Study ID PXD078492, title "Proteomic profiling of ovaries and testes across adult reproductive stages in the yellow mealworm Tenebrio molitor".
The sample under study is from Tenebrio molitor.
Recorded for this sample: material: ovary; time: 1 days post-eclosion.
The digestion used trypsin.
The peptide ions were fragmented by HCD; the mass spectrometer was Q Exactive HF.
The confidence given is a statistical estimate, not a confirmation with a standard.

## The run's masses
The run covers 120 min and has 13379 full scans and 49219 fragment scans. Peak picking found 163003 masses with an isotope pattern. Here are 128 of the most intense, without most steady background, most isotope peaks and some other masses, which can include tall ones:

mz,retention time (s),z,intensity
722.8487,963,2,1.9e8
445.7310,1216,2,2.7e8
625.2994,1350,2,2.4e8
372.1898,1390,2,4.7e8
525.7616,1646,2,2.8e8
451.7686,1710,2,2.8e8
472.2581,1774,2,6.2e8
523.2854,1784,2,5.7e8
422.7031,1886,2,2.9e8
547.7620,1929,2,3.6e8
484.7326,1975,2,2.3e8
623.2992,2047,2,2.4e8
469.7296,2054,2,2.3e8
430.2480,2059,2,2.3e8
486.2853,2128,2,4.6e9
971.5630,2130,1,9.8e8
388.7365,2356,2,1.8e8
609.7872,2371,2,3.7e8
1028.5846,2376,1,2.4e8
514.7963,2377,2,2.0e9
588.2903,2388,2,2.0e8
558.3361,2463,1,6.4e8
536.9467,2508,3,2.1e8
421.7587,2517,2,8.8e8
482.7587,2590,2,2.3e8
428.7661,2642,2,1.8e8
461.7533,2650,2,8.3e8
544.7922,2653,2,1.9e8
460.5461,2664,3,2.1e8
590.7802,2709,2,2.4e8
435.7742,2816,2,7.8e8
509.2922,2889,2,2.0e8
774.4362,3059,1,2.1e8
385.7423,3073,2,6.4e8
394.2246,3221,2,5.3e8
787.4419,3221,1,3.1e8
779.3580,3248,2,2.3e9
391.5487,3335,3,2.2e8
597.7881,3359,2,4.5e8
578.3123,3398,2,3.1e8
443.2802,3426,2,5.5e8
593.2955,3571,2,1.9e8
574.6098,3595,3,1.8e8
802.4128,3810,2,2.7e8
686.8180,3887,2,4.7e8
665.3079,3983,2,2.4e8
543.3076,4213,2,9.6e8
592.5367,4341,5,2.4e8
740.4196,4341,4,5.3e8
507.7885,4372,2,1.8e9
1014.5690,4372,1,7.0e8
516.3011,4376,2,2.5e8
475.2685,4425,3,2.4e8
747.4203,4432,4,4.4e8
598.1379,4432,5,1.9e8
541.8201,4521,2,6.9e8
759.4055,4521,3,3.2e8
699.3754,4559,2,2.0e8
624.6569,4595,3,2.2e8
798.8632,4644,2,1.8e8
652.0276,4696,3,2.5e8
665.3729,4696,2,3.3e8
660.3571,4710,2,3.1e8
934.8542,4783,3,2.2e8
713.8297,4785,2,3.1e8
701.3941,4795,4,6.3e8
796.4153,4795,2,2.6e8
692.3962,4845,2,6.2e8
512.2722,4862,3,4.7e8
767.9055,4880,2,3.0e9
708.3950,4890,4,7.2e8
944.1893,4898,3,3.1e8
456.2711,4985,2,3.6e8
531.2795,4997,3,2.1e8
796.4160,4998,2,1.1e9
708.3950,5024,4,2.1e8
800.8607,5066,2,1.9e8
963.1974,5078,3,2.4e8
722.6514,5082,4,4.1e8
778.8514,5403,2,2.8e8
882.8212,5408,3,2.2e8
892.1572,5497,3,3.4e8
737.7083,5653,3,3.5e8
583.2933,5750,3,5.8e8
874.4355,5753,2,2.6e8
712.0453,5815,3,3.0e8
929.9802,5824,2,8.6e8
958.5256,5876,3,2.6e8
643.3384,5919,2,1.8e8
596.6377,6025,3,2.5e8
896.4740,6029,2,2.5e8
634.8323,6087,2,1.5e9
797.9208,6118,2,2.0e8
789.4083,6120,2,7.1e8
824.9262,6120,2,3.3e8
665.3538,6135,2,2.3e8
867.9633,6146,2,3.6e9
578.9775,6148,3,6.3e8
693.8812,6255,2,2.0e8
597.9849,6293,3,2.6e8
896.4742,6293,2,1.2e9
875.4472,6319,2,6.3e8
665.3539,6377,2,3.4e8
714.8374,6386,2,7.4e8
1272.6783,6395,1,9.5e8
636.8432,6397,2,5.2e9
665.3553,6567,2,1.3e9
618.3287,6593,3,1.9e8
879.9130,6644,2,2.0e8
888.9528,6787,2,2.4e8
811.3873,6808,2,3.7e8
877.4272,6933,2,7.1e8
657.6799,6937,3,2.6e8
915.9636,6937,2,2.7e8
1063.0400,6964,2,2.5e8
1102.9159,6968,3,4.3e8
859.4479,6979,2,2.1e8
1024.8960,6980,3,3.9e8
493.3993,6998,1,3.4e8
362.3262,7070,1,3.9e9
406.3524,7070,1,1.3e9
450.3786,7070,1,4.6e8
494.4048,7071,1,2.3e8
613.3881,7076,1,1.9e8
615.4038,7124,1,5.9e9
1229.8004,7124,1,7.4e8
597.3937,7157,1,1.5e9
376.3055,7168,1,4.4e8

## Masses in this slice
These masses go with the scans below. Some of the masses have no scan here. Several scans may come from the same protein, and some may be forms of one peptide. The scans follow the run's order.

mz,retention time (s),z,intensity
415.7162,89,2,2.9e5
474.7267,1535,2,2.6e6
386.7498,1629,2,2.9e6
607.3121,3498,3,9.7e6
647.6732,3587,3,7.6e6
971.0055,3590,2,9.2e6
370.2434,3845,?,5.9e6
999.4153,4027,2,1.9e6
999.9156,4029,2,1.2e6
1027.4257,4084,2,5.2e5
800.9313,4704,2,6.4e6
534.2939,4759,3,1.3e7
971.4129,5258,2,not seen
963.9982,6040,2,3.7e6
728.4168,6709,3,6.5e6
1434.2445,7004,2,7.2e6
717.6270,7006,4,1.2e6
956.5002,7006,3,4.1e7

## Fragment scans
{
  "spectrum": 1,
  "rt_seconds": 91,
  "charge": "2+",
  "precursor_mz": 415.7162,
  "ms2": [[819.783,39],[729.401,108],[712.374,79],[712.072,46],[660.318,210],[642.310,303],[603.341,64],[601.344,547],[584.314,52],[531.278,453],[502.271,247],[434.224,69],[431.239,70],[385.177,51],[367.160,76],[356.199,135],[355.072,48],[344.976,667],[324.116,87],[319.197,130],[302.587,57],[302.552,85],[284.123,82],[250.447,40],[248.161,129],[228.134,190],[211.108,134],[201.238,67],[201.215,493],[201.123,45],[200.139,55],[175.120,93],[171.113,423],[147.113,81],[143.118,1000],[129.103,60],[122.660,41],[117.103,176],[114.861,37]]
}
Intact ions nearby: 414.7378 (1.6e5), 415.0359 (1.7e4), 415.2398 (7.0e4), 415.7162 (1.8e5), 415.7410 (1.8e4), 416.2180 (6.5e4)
Annotated peaks: 129.103 = y1-18, 143.118 = a2, 147.113 = y1, 171.113 = b2, 248.161 = y2, 284.123 = PDA internal, 319.197 = y3, 434.224 = y4, 531.278 = y5, 642.310 = y6-18, 660.318 = y6
Putative peptide: AVEPDATK [confident, 99%]
Protein: Apolipophorin-III (ApoLp-III, X5J679)

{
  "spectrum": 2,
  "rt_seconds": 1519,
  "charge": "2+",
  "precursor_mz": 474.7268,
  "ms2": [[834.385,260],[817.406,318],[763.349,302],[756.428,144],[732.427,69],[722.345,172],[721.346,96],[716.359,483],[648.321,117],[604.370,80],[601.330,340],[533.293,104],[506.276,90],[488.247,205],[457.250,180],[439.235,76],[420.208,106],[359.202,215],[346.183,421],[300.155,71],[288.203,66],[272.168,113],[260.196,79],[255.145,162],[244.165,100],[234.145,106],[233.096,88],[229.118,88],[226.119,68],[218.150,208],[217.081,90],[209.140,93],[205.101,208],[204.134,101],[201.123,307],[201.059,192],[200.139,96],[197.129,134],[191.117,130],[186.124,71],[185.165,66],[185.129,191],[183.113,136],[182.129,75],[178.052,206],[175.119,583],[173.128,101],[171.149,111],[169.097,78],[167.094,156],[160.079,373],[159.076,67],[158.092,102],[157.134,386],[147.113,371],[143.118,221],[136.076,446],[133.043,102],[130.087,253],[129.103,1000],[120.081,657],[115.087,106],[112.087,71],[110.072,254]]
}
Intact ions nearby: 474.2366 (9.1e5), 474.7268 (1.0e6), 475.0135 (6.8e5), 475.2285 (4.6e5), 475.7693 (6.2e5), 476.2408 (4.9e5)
Annotated peaks: 112.087 = imm(R-17), 158.092 = y1-17, 175.119 = y1, 205.101 = a2, 233.096 = b2, 255.145 = y2-17, 272.168 = y2, 359.202 = y3, 488.247 = y4, 601.330 = y5, 716.359 = y6, 817.406 = y7
Putative peptide: MTDLESPR [confident, 99%]
Protein: C3H1-type domain-containing protein (GEV33_011358, A0A8J6HBZ5)

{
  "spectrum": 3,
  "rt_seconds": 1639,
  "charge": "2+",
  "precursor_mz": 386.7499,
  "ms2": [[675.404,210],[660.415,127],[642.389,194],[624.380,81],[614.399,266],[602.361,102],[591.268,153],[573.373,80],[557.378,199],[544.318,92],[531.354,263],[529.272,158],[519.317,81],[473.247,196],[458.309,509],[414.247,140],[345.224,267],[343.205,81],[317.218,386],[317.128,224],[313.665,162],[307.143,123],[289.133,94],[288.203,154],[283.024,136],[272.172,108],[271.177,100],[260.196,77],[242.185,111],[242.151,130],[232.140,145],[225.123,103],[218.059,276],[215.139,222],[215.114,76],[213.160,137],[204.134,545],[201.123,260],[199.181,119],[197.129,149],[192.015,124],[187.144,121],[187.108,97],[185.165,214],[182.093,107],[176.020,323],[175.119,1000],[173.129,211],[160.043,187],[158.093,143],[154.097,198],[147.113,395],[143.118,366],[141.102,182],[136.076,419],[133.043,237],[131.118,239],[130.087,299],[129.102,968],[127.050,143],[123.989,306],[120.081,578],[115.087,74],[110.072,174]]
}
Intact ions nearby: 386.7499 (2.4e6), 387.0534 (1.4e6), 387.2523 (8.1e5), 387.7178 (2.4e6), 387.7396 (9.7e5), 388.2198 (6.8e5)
Annotated peaks: 129.102 = y1-18, 130.087 = y1-17, 147.113 = y1, 187.108 = y2-17, 204.134 = y2, 225.123 = b2-17, 242.151 = b2, 317.218 = y3, 531.354 = y5, 642.389 = y6-17
Putative peptide: IQTLLGK [probable, 90%]
Protein: Dystrophin (GEV33_006721, A0A8J6HC34)

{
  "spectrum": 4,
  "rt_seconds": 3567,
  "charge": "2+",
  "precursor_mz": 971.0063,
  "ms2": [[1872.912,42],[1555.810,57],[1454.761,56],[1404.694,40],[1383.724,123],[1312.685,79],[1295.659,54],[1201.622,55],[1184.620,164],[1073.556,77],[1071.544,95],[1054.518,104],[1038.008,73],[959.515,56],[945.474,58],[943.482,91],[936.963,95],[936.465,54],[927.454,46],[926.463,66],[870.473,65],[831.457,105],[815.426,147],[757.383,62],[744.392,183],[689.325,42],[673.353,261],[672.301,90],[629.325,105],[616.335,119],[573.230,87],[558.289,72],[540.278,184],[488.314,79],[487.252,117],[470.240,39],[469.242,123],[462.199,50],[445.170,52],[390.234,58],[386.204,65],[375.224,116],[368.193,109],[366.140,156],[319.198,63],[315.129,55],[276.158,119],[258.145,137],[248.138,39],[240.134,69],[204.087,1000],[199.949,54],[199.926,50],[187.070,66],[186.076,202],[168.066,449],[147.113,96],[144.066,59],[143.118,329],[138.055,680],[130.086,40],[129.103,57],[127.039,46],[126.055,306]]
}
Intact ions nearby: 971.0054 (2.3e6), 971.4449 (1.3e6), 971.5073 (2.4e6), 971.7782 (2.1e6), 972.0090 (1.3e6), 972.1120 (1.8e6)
Annotated peaks: 129.103 = y1-18, 130.086 = y1-17, 143.118 = a1, 147.113 = y1, 240.134 = b2-18, 258.145 = b2, 319.198 = y3, 368.193 = b3-18, 386.204 = b3, 390.234 = y4, 469.242 = b4-18, 487.252 = b4, 540.278 = b5-18, 558.289 = b5, 616.335 = y6, 629.325 = b6, 673.353 = y7, 744.392 = y8, 757.383 = b7, 815.426 = y9, 870.473 = b8, 926.463 = y10-17, 943.482 = y10, 1054.518 = y11-17, 1071.544 = y11, 1184.620 = y12, 1295.659 = y13-17, 1312.685 = y13, 1383.724 = y14, 1454.761 = y15, 1555.810 = y16
Putative peptide: [Carbamidomethyl]-LSQTAAQLQQAAGPEATAK [likely, 65%]; or none of these [unlikely, 35%]
Protein: Apolipophorin-III (ApoLp-III, X5J679), if the peptide is right

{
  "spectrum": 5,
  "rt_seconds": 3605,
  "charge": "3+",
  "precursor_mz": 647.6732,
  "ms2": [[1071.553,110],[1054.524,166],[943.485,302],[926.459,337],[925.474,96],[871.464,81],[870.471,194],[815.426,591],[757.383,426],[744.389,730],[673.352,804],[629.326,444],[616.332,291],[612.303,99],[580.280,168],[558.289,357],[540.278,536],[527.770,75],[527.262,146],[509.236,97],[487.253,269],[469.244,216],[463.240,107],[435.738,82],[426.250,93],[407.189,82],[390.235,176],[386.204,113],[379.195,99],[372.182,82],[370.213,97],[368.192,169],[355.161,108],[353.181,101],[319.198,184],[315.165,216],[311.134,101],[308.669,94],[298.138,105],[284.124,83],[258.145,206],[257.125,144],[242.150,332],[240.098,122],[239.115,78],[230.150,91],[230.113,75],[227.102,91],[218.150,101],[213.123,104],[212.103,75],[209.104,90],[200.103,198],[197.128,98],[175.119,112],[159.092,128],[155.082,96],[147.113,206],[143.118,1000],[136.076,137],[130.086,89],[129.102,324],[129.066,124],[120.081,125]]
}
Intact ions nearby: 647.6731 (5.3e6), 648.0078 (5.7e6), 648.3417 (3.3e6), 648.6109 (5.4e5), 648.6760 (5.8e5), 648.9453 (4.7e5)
Annotated peaks: 129.066 = AG internal, 129.102 = y1-18, 130.086 = y1-17, 143.118 = a1, 147.113 = y1, 155.082 = GP internal, 200.103 = AQ internal, 212.103 = QT-18 internal, 218.150 = y2, 227.102 = PE internal, 230.113 = QT internal, 230.150 = a2, 242.150 = QL internal, 257.125 = QQ internal, 258.145 = b2, 284.124 = GPE internal, 298.138 = PEA internal, 308.669 = y6^2, 319.198 = y3, 355.161 = AGPE internal, 368.192 = b3-18, 386.204 = b3, 390.235 = y4, 463.240 = y10-18^2, 469.244 = b4-18, 487.253 = b4, 540.278 = b5-18, 558.289 = b5, 612.303 = b6-17, 616.332 = y6, 629.326 = b6, 673.352 = y7, 744.389 = y8, 757.383 = b7, 815.426 = y9, 870.471 = b8, 925.474 = y10-18, 926.459 = y10-17, 943.485 = y10, 1054.524 = y11-17, 1071.553 = y11
Putative peptide: [Carbamidomethyl]-LSQTAAQLQQAAGPEATAK [likely, 70%]; or none of these [unlikely, 30%]
Protein: Apolipophorin-III (ApoLp-III, X5J679), if the peptide is right

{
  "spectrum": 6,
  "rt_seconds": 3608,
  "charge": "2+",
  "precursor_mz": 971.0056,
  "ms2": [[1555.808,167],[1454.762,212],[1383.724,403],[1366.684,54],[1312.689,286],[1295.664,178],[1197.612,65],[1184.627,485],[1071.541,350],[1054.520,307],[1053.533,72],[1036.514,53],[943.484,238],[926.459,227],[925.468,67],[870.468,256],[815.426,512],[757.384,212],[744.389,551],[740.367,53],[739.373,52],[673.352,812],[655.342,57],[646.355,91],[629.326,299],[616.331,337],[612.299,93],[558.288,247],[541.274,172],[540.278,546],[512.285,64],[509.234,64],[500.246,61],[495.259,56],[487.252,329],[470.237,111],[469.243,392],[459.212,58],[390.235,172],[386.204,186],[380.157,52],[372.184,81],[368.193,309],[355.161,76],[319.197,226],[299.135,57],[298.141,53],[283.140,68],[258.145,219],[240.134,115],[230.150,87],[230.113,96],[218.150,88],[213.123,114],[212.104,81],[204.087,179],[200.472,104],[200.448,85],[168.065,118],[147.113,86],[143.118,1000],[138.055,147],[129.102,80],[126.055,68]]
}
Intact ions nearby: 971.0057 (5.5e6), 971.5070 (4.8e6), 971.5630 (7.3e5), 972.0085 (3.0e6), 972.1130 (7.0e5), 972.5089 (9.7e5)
Annotated peaks: 129.102 = y1-18, 143.118 = a1, 147.113 = y1, 212.104 = QT-18 internal, 218.150 = y2, 230.113 = QT internal, 230.150 = a2, 240.134 = b2-18, 258.145 = b2, 298.141 = PEA internal, 319.197 = y3, 355.161 = AGPE internal, 368.193 = b3-18, 386.204 = b3, 390.235 = y4, 469.243 = b4-18, 487.252 = b4, 540.278 = b5-18, 558.288 = b5, 612.299 = b6-17, 616.331 = y6, 629.326 = b6, 655.342 = y7-18, 673.352 = y7, 739.373 = b7-18, 744.389 = y8, 757.384 = b7, 815.426 = y9, 870.468 = b8, 925.468 = y10-18, 926.459 = y10-17, 943.484 = y10, 1053.533 = y11-18, 1054.520 = y11-17, 1071.541 = y11, 1184.627 = y12, 1197.612 = b11, 1295.664 = y13-17, 1312.689 = y13, 1383.724 = y14, 1454.762 = y15, 1555.808 = y16
Putative peptide: [Carbamidomethyl]-LSQTAAQLQQAAGPEATAK [possible, 55%]; or none of these [possible, 45%]
Protein: Apolipophorin-III (ApoLp-III, X5J679), if the peptide is right

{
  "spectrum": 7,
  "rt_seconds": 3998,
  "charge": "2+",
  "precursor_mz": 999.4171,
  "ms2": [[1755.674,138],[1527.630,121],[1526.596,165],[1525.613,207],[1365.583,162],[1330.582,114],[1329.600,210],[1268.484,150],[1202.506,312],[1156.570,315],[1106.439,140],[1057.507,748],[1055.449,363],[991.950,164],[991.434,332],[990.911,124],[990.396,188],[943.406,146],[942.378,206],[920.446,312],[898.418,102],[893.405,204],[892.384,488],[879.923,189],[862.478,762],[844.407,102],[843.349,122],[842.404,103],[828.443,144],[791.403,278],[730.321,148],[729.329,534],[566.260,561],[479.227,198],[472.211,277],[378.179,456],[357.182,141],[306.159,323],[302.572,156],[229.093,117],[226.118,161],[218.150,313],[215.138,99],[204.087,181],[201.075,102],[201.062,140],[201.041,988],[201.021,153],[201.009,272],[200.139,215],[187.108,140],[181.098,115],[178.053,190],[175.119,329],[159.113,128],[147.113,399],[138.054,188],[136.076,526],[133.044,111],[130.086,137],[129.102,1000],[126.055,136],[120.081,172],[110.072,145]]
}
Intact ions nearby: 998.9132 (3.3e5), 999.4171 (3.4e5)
Annotated peaks: 120.081 = imm(F), 129.102 = y1-18, 130.086 = y1-17, 133.044 = imm(C(cam)), 136.076 = imm(Y), 147.113 = y1, 200.139 = y2-18, 218.150 = y2, 226.118 = b2-17, 357.182 = b3, 378.179 = y3, 472.211 = b4, 479.227 = y4, 566.260 = y5, 729.329 = y6, 892.384 = y7, 942.378 = b7, 990.396 = parent-17^2, 1055.449 = y8, 1202.506 = y9, 1268.484 = b9, 1365.583 = y10, 1525.613 = y11
Putative peptide: KNNDC[Carbamidomethyl]YFYYYSTC[Carbamidomethyl]AK picked at isotope +1 [confident, 99%]
Protein: C3H1-type domain-containing protein (GEV33_011358, A0A8J6HBZ5)

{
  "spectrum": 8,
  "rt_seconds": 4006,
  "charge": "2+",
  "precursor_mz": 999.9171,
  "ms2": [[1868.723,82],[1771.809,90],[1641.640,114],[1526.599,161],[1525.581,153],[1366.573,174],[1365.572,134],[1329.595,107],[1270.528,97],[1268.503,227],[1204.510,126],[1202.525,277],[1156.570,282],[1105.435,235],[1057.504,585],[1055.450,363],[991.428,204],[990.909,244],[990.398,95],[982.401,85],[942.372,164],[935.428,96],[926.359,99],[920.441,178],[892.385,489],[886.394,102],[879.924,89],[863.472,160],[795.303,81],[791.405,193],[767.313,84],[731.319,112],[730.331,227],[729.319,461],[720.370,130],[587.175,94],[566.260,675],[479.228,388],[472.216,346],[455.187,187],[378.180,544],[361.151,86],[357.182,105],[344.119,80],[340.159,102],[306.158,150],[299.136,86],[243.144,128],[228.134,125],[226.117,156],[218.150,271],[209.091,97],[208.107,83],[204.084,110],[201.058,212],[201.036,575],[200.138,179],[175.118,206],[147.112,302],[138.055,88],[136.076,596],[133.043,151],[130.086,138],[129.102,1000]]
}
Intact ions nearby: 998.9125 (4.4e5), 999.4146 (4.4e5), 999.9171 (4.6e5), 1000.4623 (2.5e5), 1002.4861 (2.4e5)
Annotated peaks: 129.102 = y1-18, 130.086 = y1-17, 133.043 = imm(C(cam)), 136.076 = imm(Y), 147.112 = y1, 200.138 = y2-18, 218.150 = y2, 226.117 = b2-17, 243.144 = b2, 340.159 = b3-17, 344.119 = NND internal, 357.182 = b3, 361.151 = y3-17, 378.180 = y3, 455.187 = b4-17, 472.216 = b4, 479.228 = y4, 566.260 = y5, 729.319 = y6, 767.313 = a6, 795.303 = b6, 892.385 = y7, 926.359 = y14-17^2, 942.372 = b7, 990.398 = parent-17^2, 990.909 = parent-17^2 isotope, 1055.450 = y8, 1105.435 = b8, 1202.525 = y9, 1268.503 = b9, 1365.572 = y10, 1366.573 = y10 isotope, 1868.723 = y14
Putative peptide: KNNDC[Carbamidomethyl]YFYYYSTC[Carbamidomethyl]AK picked at isotope +2 [confident, 99%]
Protein: C3H1-type domain-containing protein (GEV33_011358, A0A8J6HBZ5)

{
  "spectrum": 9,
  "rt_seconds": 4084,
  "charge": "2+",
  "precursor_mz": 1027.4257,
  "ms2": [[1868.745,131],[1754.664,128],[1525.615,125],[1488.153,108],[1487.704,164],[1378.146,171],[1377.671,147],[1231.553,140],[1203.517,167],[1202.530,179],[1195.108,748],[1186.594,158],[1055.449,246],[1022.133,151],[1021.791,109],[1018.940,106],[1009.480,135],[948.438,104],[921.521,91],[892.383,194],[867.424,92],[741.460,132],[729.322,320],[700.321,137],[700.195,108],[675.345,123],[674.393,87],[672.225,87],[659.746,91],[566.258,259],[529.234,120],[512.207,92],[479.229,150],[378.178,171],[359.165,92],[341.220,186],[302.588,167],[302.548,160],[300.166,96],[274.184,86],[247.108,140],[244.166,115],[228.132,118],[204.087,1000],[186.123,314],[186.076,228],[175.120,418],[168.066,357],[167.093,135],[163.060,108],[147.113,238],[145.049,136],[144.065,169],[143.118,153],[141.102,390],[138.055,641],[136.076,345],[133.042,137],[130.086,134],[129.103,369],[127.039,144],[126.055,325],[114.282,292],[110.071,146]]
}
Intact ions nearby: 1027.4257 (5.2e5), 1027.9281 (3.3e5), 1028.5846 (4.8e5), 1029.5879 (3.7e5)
Annotated peaks: 129.103 = y1-18, 130.086 = y1-17, 133.042 = imm(C(cam)), 136.076 = imm(Y), 147.113 = y1, 186.123 = b1, 300.166 = b2, 378.178 = y3, 479.229 = y4, 512.207 = b4-17, 529.234 = b4, 566.258 = y5, 729.322 = y6, 892.383 = y7, 1055.449 = y8, 1202.530 = y9, 1525.615 = y11, 1754.664 = y13, 1868.745 = y14
Putative peptide: [Carbamidomethyl]-KNNDC[Carbamidomethyl]YFYYYSTC[Carbamidomethyl]AK [probable, 85%]; or none of these [unlikely, 15%]
Protein: C3H1-type domain-containing protein (GEV33_011358, A0A8J6HBZ5)

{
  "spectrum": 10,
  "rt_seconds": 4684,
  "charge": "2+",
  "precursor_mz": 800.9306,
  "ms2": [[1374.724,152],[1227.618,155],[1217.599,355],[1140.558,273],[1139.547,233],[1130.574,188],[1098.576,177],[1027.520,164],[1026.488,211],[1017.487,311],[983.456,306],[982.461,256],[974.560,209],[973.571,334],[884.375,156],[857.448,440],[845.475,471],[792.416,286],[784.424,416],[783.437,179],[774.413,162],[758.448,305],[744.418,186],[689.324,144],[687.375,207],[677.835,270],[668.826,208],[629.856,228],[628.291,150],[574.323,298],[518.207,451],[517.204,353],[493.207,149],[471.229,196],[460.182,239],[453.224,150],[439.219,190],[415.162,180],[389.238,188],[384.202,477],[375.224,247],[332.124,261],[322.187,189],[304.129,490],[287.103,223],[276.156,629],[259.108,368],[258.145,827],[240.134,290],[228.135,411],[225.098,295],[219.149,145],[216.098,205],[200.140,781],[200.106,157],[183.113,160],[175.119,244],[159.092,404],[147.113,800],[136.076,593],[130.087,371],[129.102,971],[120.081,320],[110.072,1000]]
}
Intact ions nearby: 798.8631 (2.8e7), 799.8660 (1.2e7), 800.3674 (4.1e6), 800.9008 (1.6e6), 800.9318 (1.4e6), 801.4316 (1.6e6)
Annotated peaks: 129.102 = y1-18, 130.087 = y1-17, 147.113 = y1, 200.140 = a2, 228.135 = b2, 258.145 = y2-18, 276.156 = y2, 375.224 = y3, 574.323 = y5, 628.291 = b6, 629.856 = y12^2, 687.375 = y13^2, 744.418 = y7, 792.416 = parent-17^2, 845.475 = y8, 857.448 = b8, 973.571 = y9, 1098.576 = b11
Putative peptide: NLDDGLKTAVAQVEK [confident, 99%]
Protein: Apolipophorin-III (ApoLp-III, X5J679)

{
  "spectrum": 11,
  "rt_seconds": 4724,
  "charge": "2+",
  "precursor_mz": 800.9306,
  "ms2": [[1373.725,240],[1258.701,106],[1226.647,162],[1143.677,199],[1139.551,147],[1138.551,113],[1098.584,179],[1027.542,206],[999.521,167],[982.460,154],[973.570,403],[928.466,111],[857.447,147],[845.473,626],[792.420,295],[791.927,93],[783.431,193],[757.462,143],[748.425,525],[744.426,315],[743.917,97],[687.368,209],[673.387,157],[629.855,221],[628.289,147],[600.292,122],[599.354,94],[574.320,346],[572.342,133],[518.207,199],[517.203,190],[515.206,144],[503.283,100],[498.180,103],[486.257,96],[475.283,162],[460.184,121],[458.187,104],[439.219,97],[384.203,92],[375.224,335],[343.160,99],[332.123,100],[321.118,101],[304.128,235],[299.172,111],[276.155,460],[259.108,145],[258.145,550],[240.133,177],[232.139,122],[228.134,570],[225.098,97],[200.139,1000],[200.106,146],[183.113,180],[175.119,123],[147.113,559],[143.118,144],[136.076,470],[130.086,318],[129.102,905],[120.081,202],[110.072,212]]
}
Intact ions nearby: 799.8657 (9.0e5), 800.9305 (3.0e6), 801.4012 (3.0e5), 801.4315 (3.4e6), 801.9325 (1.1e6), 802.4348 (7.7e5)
Same precursor as scan 10. The peaks in common include scan 10's y2, y3, y5, y7, y8, y9, y12^2 and y13^2.
Annotated peaks: 129.102 = y1-18, 130.086 = y1-17, 147.113 = y1, 200.139 = a2, 228.134 = b2, 258.145 = y2-18, 276.155 = y2, 299.172 = VAQ internal, 343.160 = b3, 375.224 = y3, 458.187 = b4, 486.257 = y4-17, 498.180 = b5-17, 503.283 = y4, 515.206 = b5, 572.342 = y11^2, 574.320 = y5, 628.289 = b6, 629.855 = y12^2, 673.387 = y6, 687.368 = y13^2, 743.917 = y14^2, 744.426 = y7, 791.927 = parent-18^2, 792.420 = parent-17^2, 845.473 = y8, 857.447 = b8, 928.466 = b9, 973.570 = y9, 1027.542 = b10, 1098.584 = b11, 1143.677 = y11, 1226.647 = b12, 1258.701 = y12, 1373.725 = y13
Putative peptide: NLDDGLKTAVAQVEK [confident, 99%]
Protein: Apolipophorin-III (ApoLp-III, X5J679)

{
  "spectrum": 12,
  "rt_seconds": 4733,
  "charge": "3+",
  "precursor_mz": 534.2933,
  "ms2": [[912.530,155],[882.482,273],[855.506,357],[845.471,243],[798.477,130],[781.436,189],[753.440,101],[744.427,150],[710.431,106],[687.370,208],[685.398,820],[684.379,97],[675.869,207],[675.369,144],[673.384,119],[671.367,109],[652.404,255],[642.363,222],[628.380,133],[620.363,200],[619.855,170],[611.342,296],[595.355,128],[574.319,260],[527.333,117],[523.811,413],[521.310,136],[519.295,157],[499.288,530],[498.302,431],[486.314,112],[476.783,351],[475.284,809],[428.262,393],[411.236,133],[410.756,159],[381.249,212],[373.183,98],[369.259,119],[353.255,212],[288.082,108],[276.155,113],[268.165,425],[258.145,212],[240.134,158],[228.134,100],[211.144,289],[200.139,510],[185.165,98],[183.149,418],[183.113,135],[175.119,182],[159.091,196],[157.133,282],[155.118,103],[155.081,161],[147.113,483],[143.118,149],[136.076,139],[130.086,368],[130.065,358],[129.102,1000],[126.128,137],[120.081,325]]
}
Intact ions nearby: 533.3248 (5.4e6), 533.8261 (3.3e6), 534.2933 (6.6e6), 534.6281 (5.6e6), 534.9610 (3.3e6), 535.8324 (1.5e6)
The same neutral mass as scan 10, at another charge. The peaks in common include that scan's b2, y1, y2, y5, y7, y8 and y13^2.
Annotated peaks: 129.102 = y1-18, 130.086 = y1-17, 147.113 = y1, 200.139 = a2, 228.134 = b2, 258.145 = y2-18, 276.155 = y2, 574.319 = y5, 673.384 = y6, 687.370 = y13^2, 744.427 = y7, 845.471 = y8
Putative peptide: NLDDGLKTAVAQVEK [probable, 90%]
Protein: Apolipophorin-III (ApoLp-III, X5J679)

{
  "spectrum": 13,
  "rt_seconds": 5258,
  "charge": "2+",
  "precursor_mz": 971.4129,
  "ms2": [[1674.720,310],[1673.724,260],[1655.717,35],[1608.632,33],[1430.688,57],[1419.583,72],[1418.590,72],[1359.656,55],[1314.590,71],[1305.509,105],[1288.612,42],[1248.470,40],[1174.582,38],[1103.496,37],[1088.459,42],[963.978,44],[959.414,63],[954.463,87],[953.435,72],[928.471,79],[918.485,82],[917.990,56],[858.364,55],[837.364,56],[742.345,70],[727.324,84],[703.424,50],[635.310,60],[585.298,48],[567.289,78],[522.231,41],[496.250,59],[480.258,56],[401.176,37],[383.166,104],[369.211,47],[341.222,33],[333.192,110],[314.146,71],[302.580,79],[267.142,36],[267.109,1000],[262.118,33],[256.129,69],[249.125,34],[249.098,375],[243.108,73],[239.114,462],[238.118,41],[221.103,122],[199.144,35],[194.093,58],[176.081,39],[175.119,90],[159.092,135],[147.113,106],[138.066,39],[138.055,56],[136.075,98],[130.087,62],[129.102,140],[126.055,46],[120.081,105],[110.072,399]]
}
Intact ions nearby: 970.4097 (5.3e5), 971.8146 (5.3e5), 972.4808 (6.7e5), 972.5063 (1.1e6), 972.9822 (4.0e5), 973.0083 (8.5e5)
Annotated peaks: 110.072 = imm(H), 120.081 = imm(F), 129.102 = y1-18, 130.087 = y1-17, 147.113 = y1, 159.092 = imm(W), 238.118 = PSA-18 internal, 239.114 = a2, 249.098 = b2-18, 256.129 = PSA internal, 267.109 = b2, 333.192 = y2, 369.211 = PSAL internal, 480.258 = y3, 522.231 = b5, 567.289 = y4, 635.310 = b6, 727.324 = y5, 837.364 = y14^2, 858.364 = y6, 959.414 = y7, 1088.459 = y8, 1305.509 = y10, 1418.590 = y11, 1419.583 = y11 isotope, 1655.717 = y14-18, 1673.724 = y14, 1674.720 = y14 isotope
Putative peptide: HEPSALGC[Carbamidomethyl]ETMC[Carbamidomethyl]SFWK picked at isotope +2 [confident, 99%]
Protein: C3H1-type domain-containing protein (GEV33_011358, A0A8J6HBZ5)

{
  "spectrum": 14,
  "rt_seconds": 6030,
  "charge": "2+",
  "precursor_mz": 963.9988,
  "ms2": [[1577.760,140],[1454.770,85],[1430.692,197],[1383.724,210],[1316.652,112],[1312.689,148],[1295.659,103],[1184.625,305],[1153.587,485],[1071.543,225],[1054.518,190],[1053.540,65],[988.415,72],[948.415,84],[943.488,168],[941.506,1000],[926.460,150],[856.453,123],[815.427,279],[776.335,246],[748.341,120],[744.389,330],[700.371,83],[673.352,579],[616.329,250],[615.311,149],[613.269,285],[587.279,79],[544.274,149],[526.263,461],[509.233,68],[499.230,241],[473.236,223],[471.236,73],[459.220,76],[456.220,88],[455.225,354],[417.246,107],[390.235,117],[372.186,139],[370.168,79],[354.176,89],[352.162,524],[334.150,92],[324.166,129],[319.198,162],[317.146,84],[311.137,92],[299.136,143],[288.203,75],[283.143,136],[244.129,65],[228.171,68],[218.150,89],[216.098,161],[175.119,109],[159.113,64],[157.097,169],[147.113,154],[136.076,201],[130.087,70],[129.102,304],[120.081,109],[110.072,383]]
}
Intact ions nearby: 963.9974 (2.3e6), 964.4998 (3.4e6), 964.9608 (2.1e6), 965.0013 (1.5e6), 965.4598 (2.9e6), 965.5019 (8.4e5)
Annotated peaks: 129.102 = a1, 130.087 = y1-17, 147.113 = y1, 157.097 = b1, 216.098 = SQ internal, 218.150 = y2, 244.129 = b2, 299.136 = SQT-18 internal, 317.146 = SQT internal, 319.198 = y3, 354.176 = b3-18, 372.186 = b3, 390.235 = y4, 455.225 = b4-18, 473.236 = b4, 526.263 = b5-18, 544.274 = b5, 615.311 = b6, 616.329 = y6, 673.352 = y7, 744.389 = y8, 815.427 = y9, 856.453 = b8, 926.460 = y10-17, 943.488 = y10, 1053.540 = y11-18, 1054.518 = y11-17, 1071.543 = y11, 1184.625 = y12, 1295.659 = y13-17, 1312.689 = y13, 1383.724 = y14, 1454.770 = y15
Putative peptide: [Carbamyl]-LSQTAAQLQQAAGPEATAK [probable, 90%]
Protein: Apolipophorin-III (ApoLp-III, X5J679)

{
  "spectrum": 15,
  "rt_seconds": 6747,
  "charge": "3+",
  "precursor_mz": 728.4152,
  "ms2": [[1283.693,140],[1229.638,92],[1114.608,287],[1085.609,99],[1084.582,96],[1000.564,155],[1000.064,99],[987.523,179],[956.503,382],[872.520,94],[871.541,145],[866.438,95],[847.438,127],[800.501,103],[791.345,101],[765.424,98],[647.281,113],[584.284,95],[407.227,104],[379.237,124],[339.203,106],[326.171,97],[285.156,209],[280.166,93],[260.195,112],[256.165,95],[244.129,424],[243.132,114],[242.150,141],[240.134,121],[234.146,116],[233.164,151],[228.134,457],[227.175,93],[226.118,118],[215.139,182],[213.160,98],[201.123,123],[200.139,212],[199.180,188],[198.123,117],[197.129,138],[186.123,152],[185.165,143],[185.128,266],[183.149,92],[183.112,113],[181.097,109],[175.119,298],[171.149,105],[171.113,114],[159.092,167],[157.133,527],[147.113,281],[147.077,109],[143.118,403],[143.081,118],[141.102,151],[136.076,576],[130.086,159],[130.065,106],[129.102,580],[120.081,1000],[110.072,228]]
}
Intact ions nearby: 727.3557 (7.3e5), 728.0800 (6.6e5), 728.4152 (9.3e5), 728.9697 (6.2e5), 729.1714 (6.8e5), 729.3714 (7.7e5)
Annotated peaks: 120.081 = imm(F), 157.133 = a2, 175.119 = y1, 185.128 = b2, 242.150 = IAG internal, 256.165 = b3, 285.156 = GLN internal, 765.424 = y13^2, 956.503 = y8, 1283.693 = y11
Putative peptide: AIAGLNLFVAQKPDEVDILR picked at isotope +1 [likely, 80%]; or none of these [unlikely, 20%]
Protein: Eukaryotic translation initiation factor 5B (GEV33_010673, A0A8J6HDK8), if the peptide is right

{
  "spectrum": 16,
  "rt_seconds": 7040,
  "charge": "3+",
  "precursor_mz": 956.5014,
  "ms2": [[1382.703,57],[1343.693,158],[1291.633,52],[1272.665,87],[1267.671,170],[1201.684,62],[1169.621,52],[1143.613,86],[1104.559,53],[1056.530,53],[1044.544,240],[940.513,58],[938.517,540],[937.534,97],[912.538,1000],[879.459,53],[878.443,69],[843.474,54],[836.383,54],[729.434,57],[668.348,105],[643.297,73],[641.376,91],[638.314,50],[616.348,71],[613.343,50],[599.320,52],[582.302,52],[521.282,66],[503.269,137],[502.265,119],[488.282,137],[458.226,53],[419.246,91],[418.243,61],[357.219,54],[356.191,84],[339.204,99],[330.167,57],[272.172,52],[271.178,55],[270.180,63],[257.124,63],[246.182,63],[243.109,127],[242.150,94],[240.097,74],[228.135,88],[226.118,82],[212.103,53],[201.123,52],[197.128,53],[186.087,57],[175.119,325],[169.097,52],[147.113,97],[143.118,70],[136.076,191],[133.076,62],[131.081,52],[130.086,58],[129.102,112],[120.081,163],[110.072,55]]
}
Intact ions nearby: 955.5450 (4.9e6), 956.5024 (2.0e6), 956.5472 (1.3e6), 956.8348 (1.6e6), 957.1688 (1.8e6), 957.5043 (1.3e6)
Annotated peaks: 129.102 = y1-18, 130.086 = y1-17, 147.113 = y1, 246.182 = y2, 257.124 = NAA internal, 330.167 = b3, 356.191 = IQN internal, 357.219 = y3-17, 458.226 = b4, 488.282 = y4, 599.320 = y5-17, 616.348 = y5, 643.297 = b6, 729.434 = y6, 843.474 = y7, 1044.544 = y9, 1056.530 = b10, 1143.613 = y10, 1169.621 = b11, 1272.665 = y11, 1343.693 = y12
Putative peptide: TDIQNAAQTLLNQIAEVSNNLQNQVK [confident, 99%]
Protein: Apolipophorin-III (ApoLp-III, X5J679)

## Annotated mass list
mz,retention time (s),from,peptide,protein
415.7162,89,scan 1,AVEPDATK,ApoLp-III
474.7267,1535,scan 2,MTDLESPR,C3H1-type domain-containing protein (A0A8J6HBZ5)
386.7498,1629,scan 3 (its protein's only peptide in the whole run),IQTLLGK,Dystrophin (A0A8J6HC34) (rests on one peptide)
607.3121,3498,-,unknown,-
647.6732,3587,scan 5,[Carbamidomethyl]-LSQTAAQLQQAAGPEATAK (uncertain),"ApoLp-III, if the peptide is right"
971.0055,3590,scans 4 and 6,[Carbamidomethyl]-LSQTAAQLQQAAGPEATAK (uncertain),"ApoLp-III, if the peptide is right"
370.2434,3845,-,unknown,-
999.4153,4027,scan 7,KNNDC[Carbamidomethyl]YFYYYSTC[Carbamidomethyl]AK picked at isotope +1,C3H1-type domain-containing protein (A0A8J6HBZ5)
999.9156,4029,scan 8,KNNDC[Carbamidomethyl]YFYYYSTC[Carbamidomethyl]AK picked at isotope +2,C3H1-type domain-containing protein (A0A8J6HBZ5)
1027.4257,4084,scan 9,[Carbamidomethyl]-KNNDC[Carbamidomethyl]YFYYYSTC[Carbamidomethyl]AK,C3H1-type domain-containing protein (A0A8J6HBZ5)
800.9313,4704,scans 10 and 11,NLDDGLKTAVAQVEK,ApoLp-III
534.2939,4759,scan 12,NLDDGLKTAVAQVEK,ApoLp-III
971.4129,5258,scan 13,HEPSALGC[Carbamidomethyl]ETMC[Carbamidomethyl]SFWK picked at isotope +2,C3H1-type domain-containing protein (A0A8J6HBZ5)
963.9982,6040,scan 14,[Carbamyl]-LSQTAAQLQQAAGPEATAK,ApoLp-III
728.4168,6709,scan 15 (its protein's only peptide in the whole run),AIAGLNLFVAQKPDEVDILR picked at isotope +1 (uncertain),"Eukaryotic translation initiation factor 5B (A0A8J6HDK8), if the peptide is right (rests on one peptide)"
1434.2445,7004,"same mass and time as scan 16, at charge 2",TDIQNAAQTLLNQIAEVSNNLQNQVK,ApoLp-III
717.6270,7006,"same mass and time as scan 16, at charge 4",TDIQNAAQTLLNQIAEVSNNLQNQVK,ApoLp-III
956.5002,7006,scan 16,TDIQNAAQTLLNQIAEVSNNLQNQVK,ApoLp-III

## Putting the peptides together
- Scans 1, 10, 11, 12, 14 and 16: 4 peptides of Apolipophorin-III (ApoLp-III, X5J679). These scans cover residues 106-124, 131-145, 149-156 and 159-184 of its 196 residues. Scans 4, 5 and 6 may belong here too.
- Scans 2, 7, 8, 9 and 13: 3 peptides of C3H1-type domain-containing protein (GEV33_011358, A0A8J6HBZ5). These scans cover residues 1-23 and 31-46 of its 387 residues.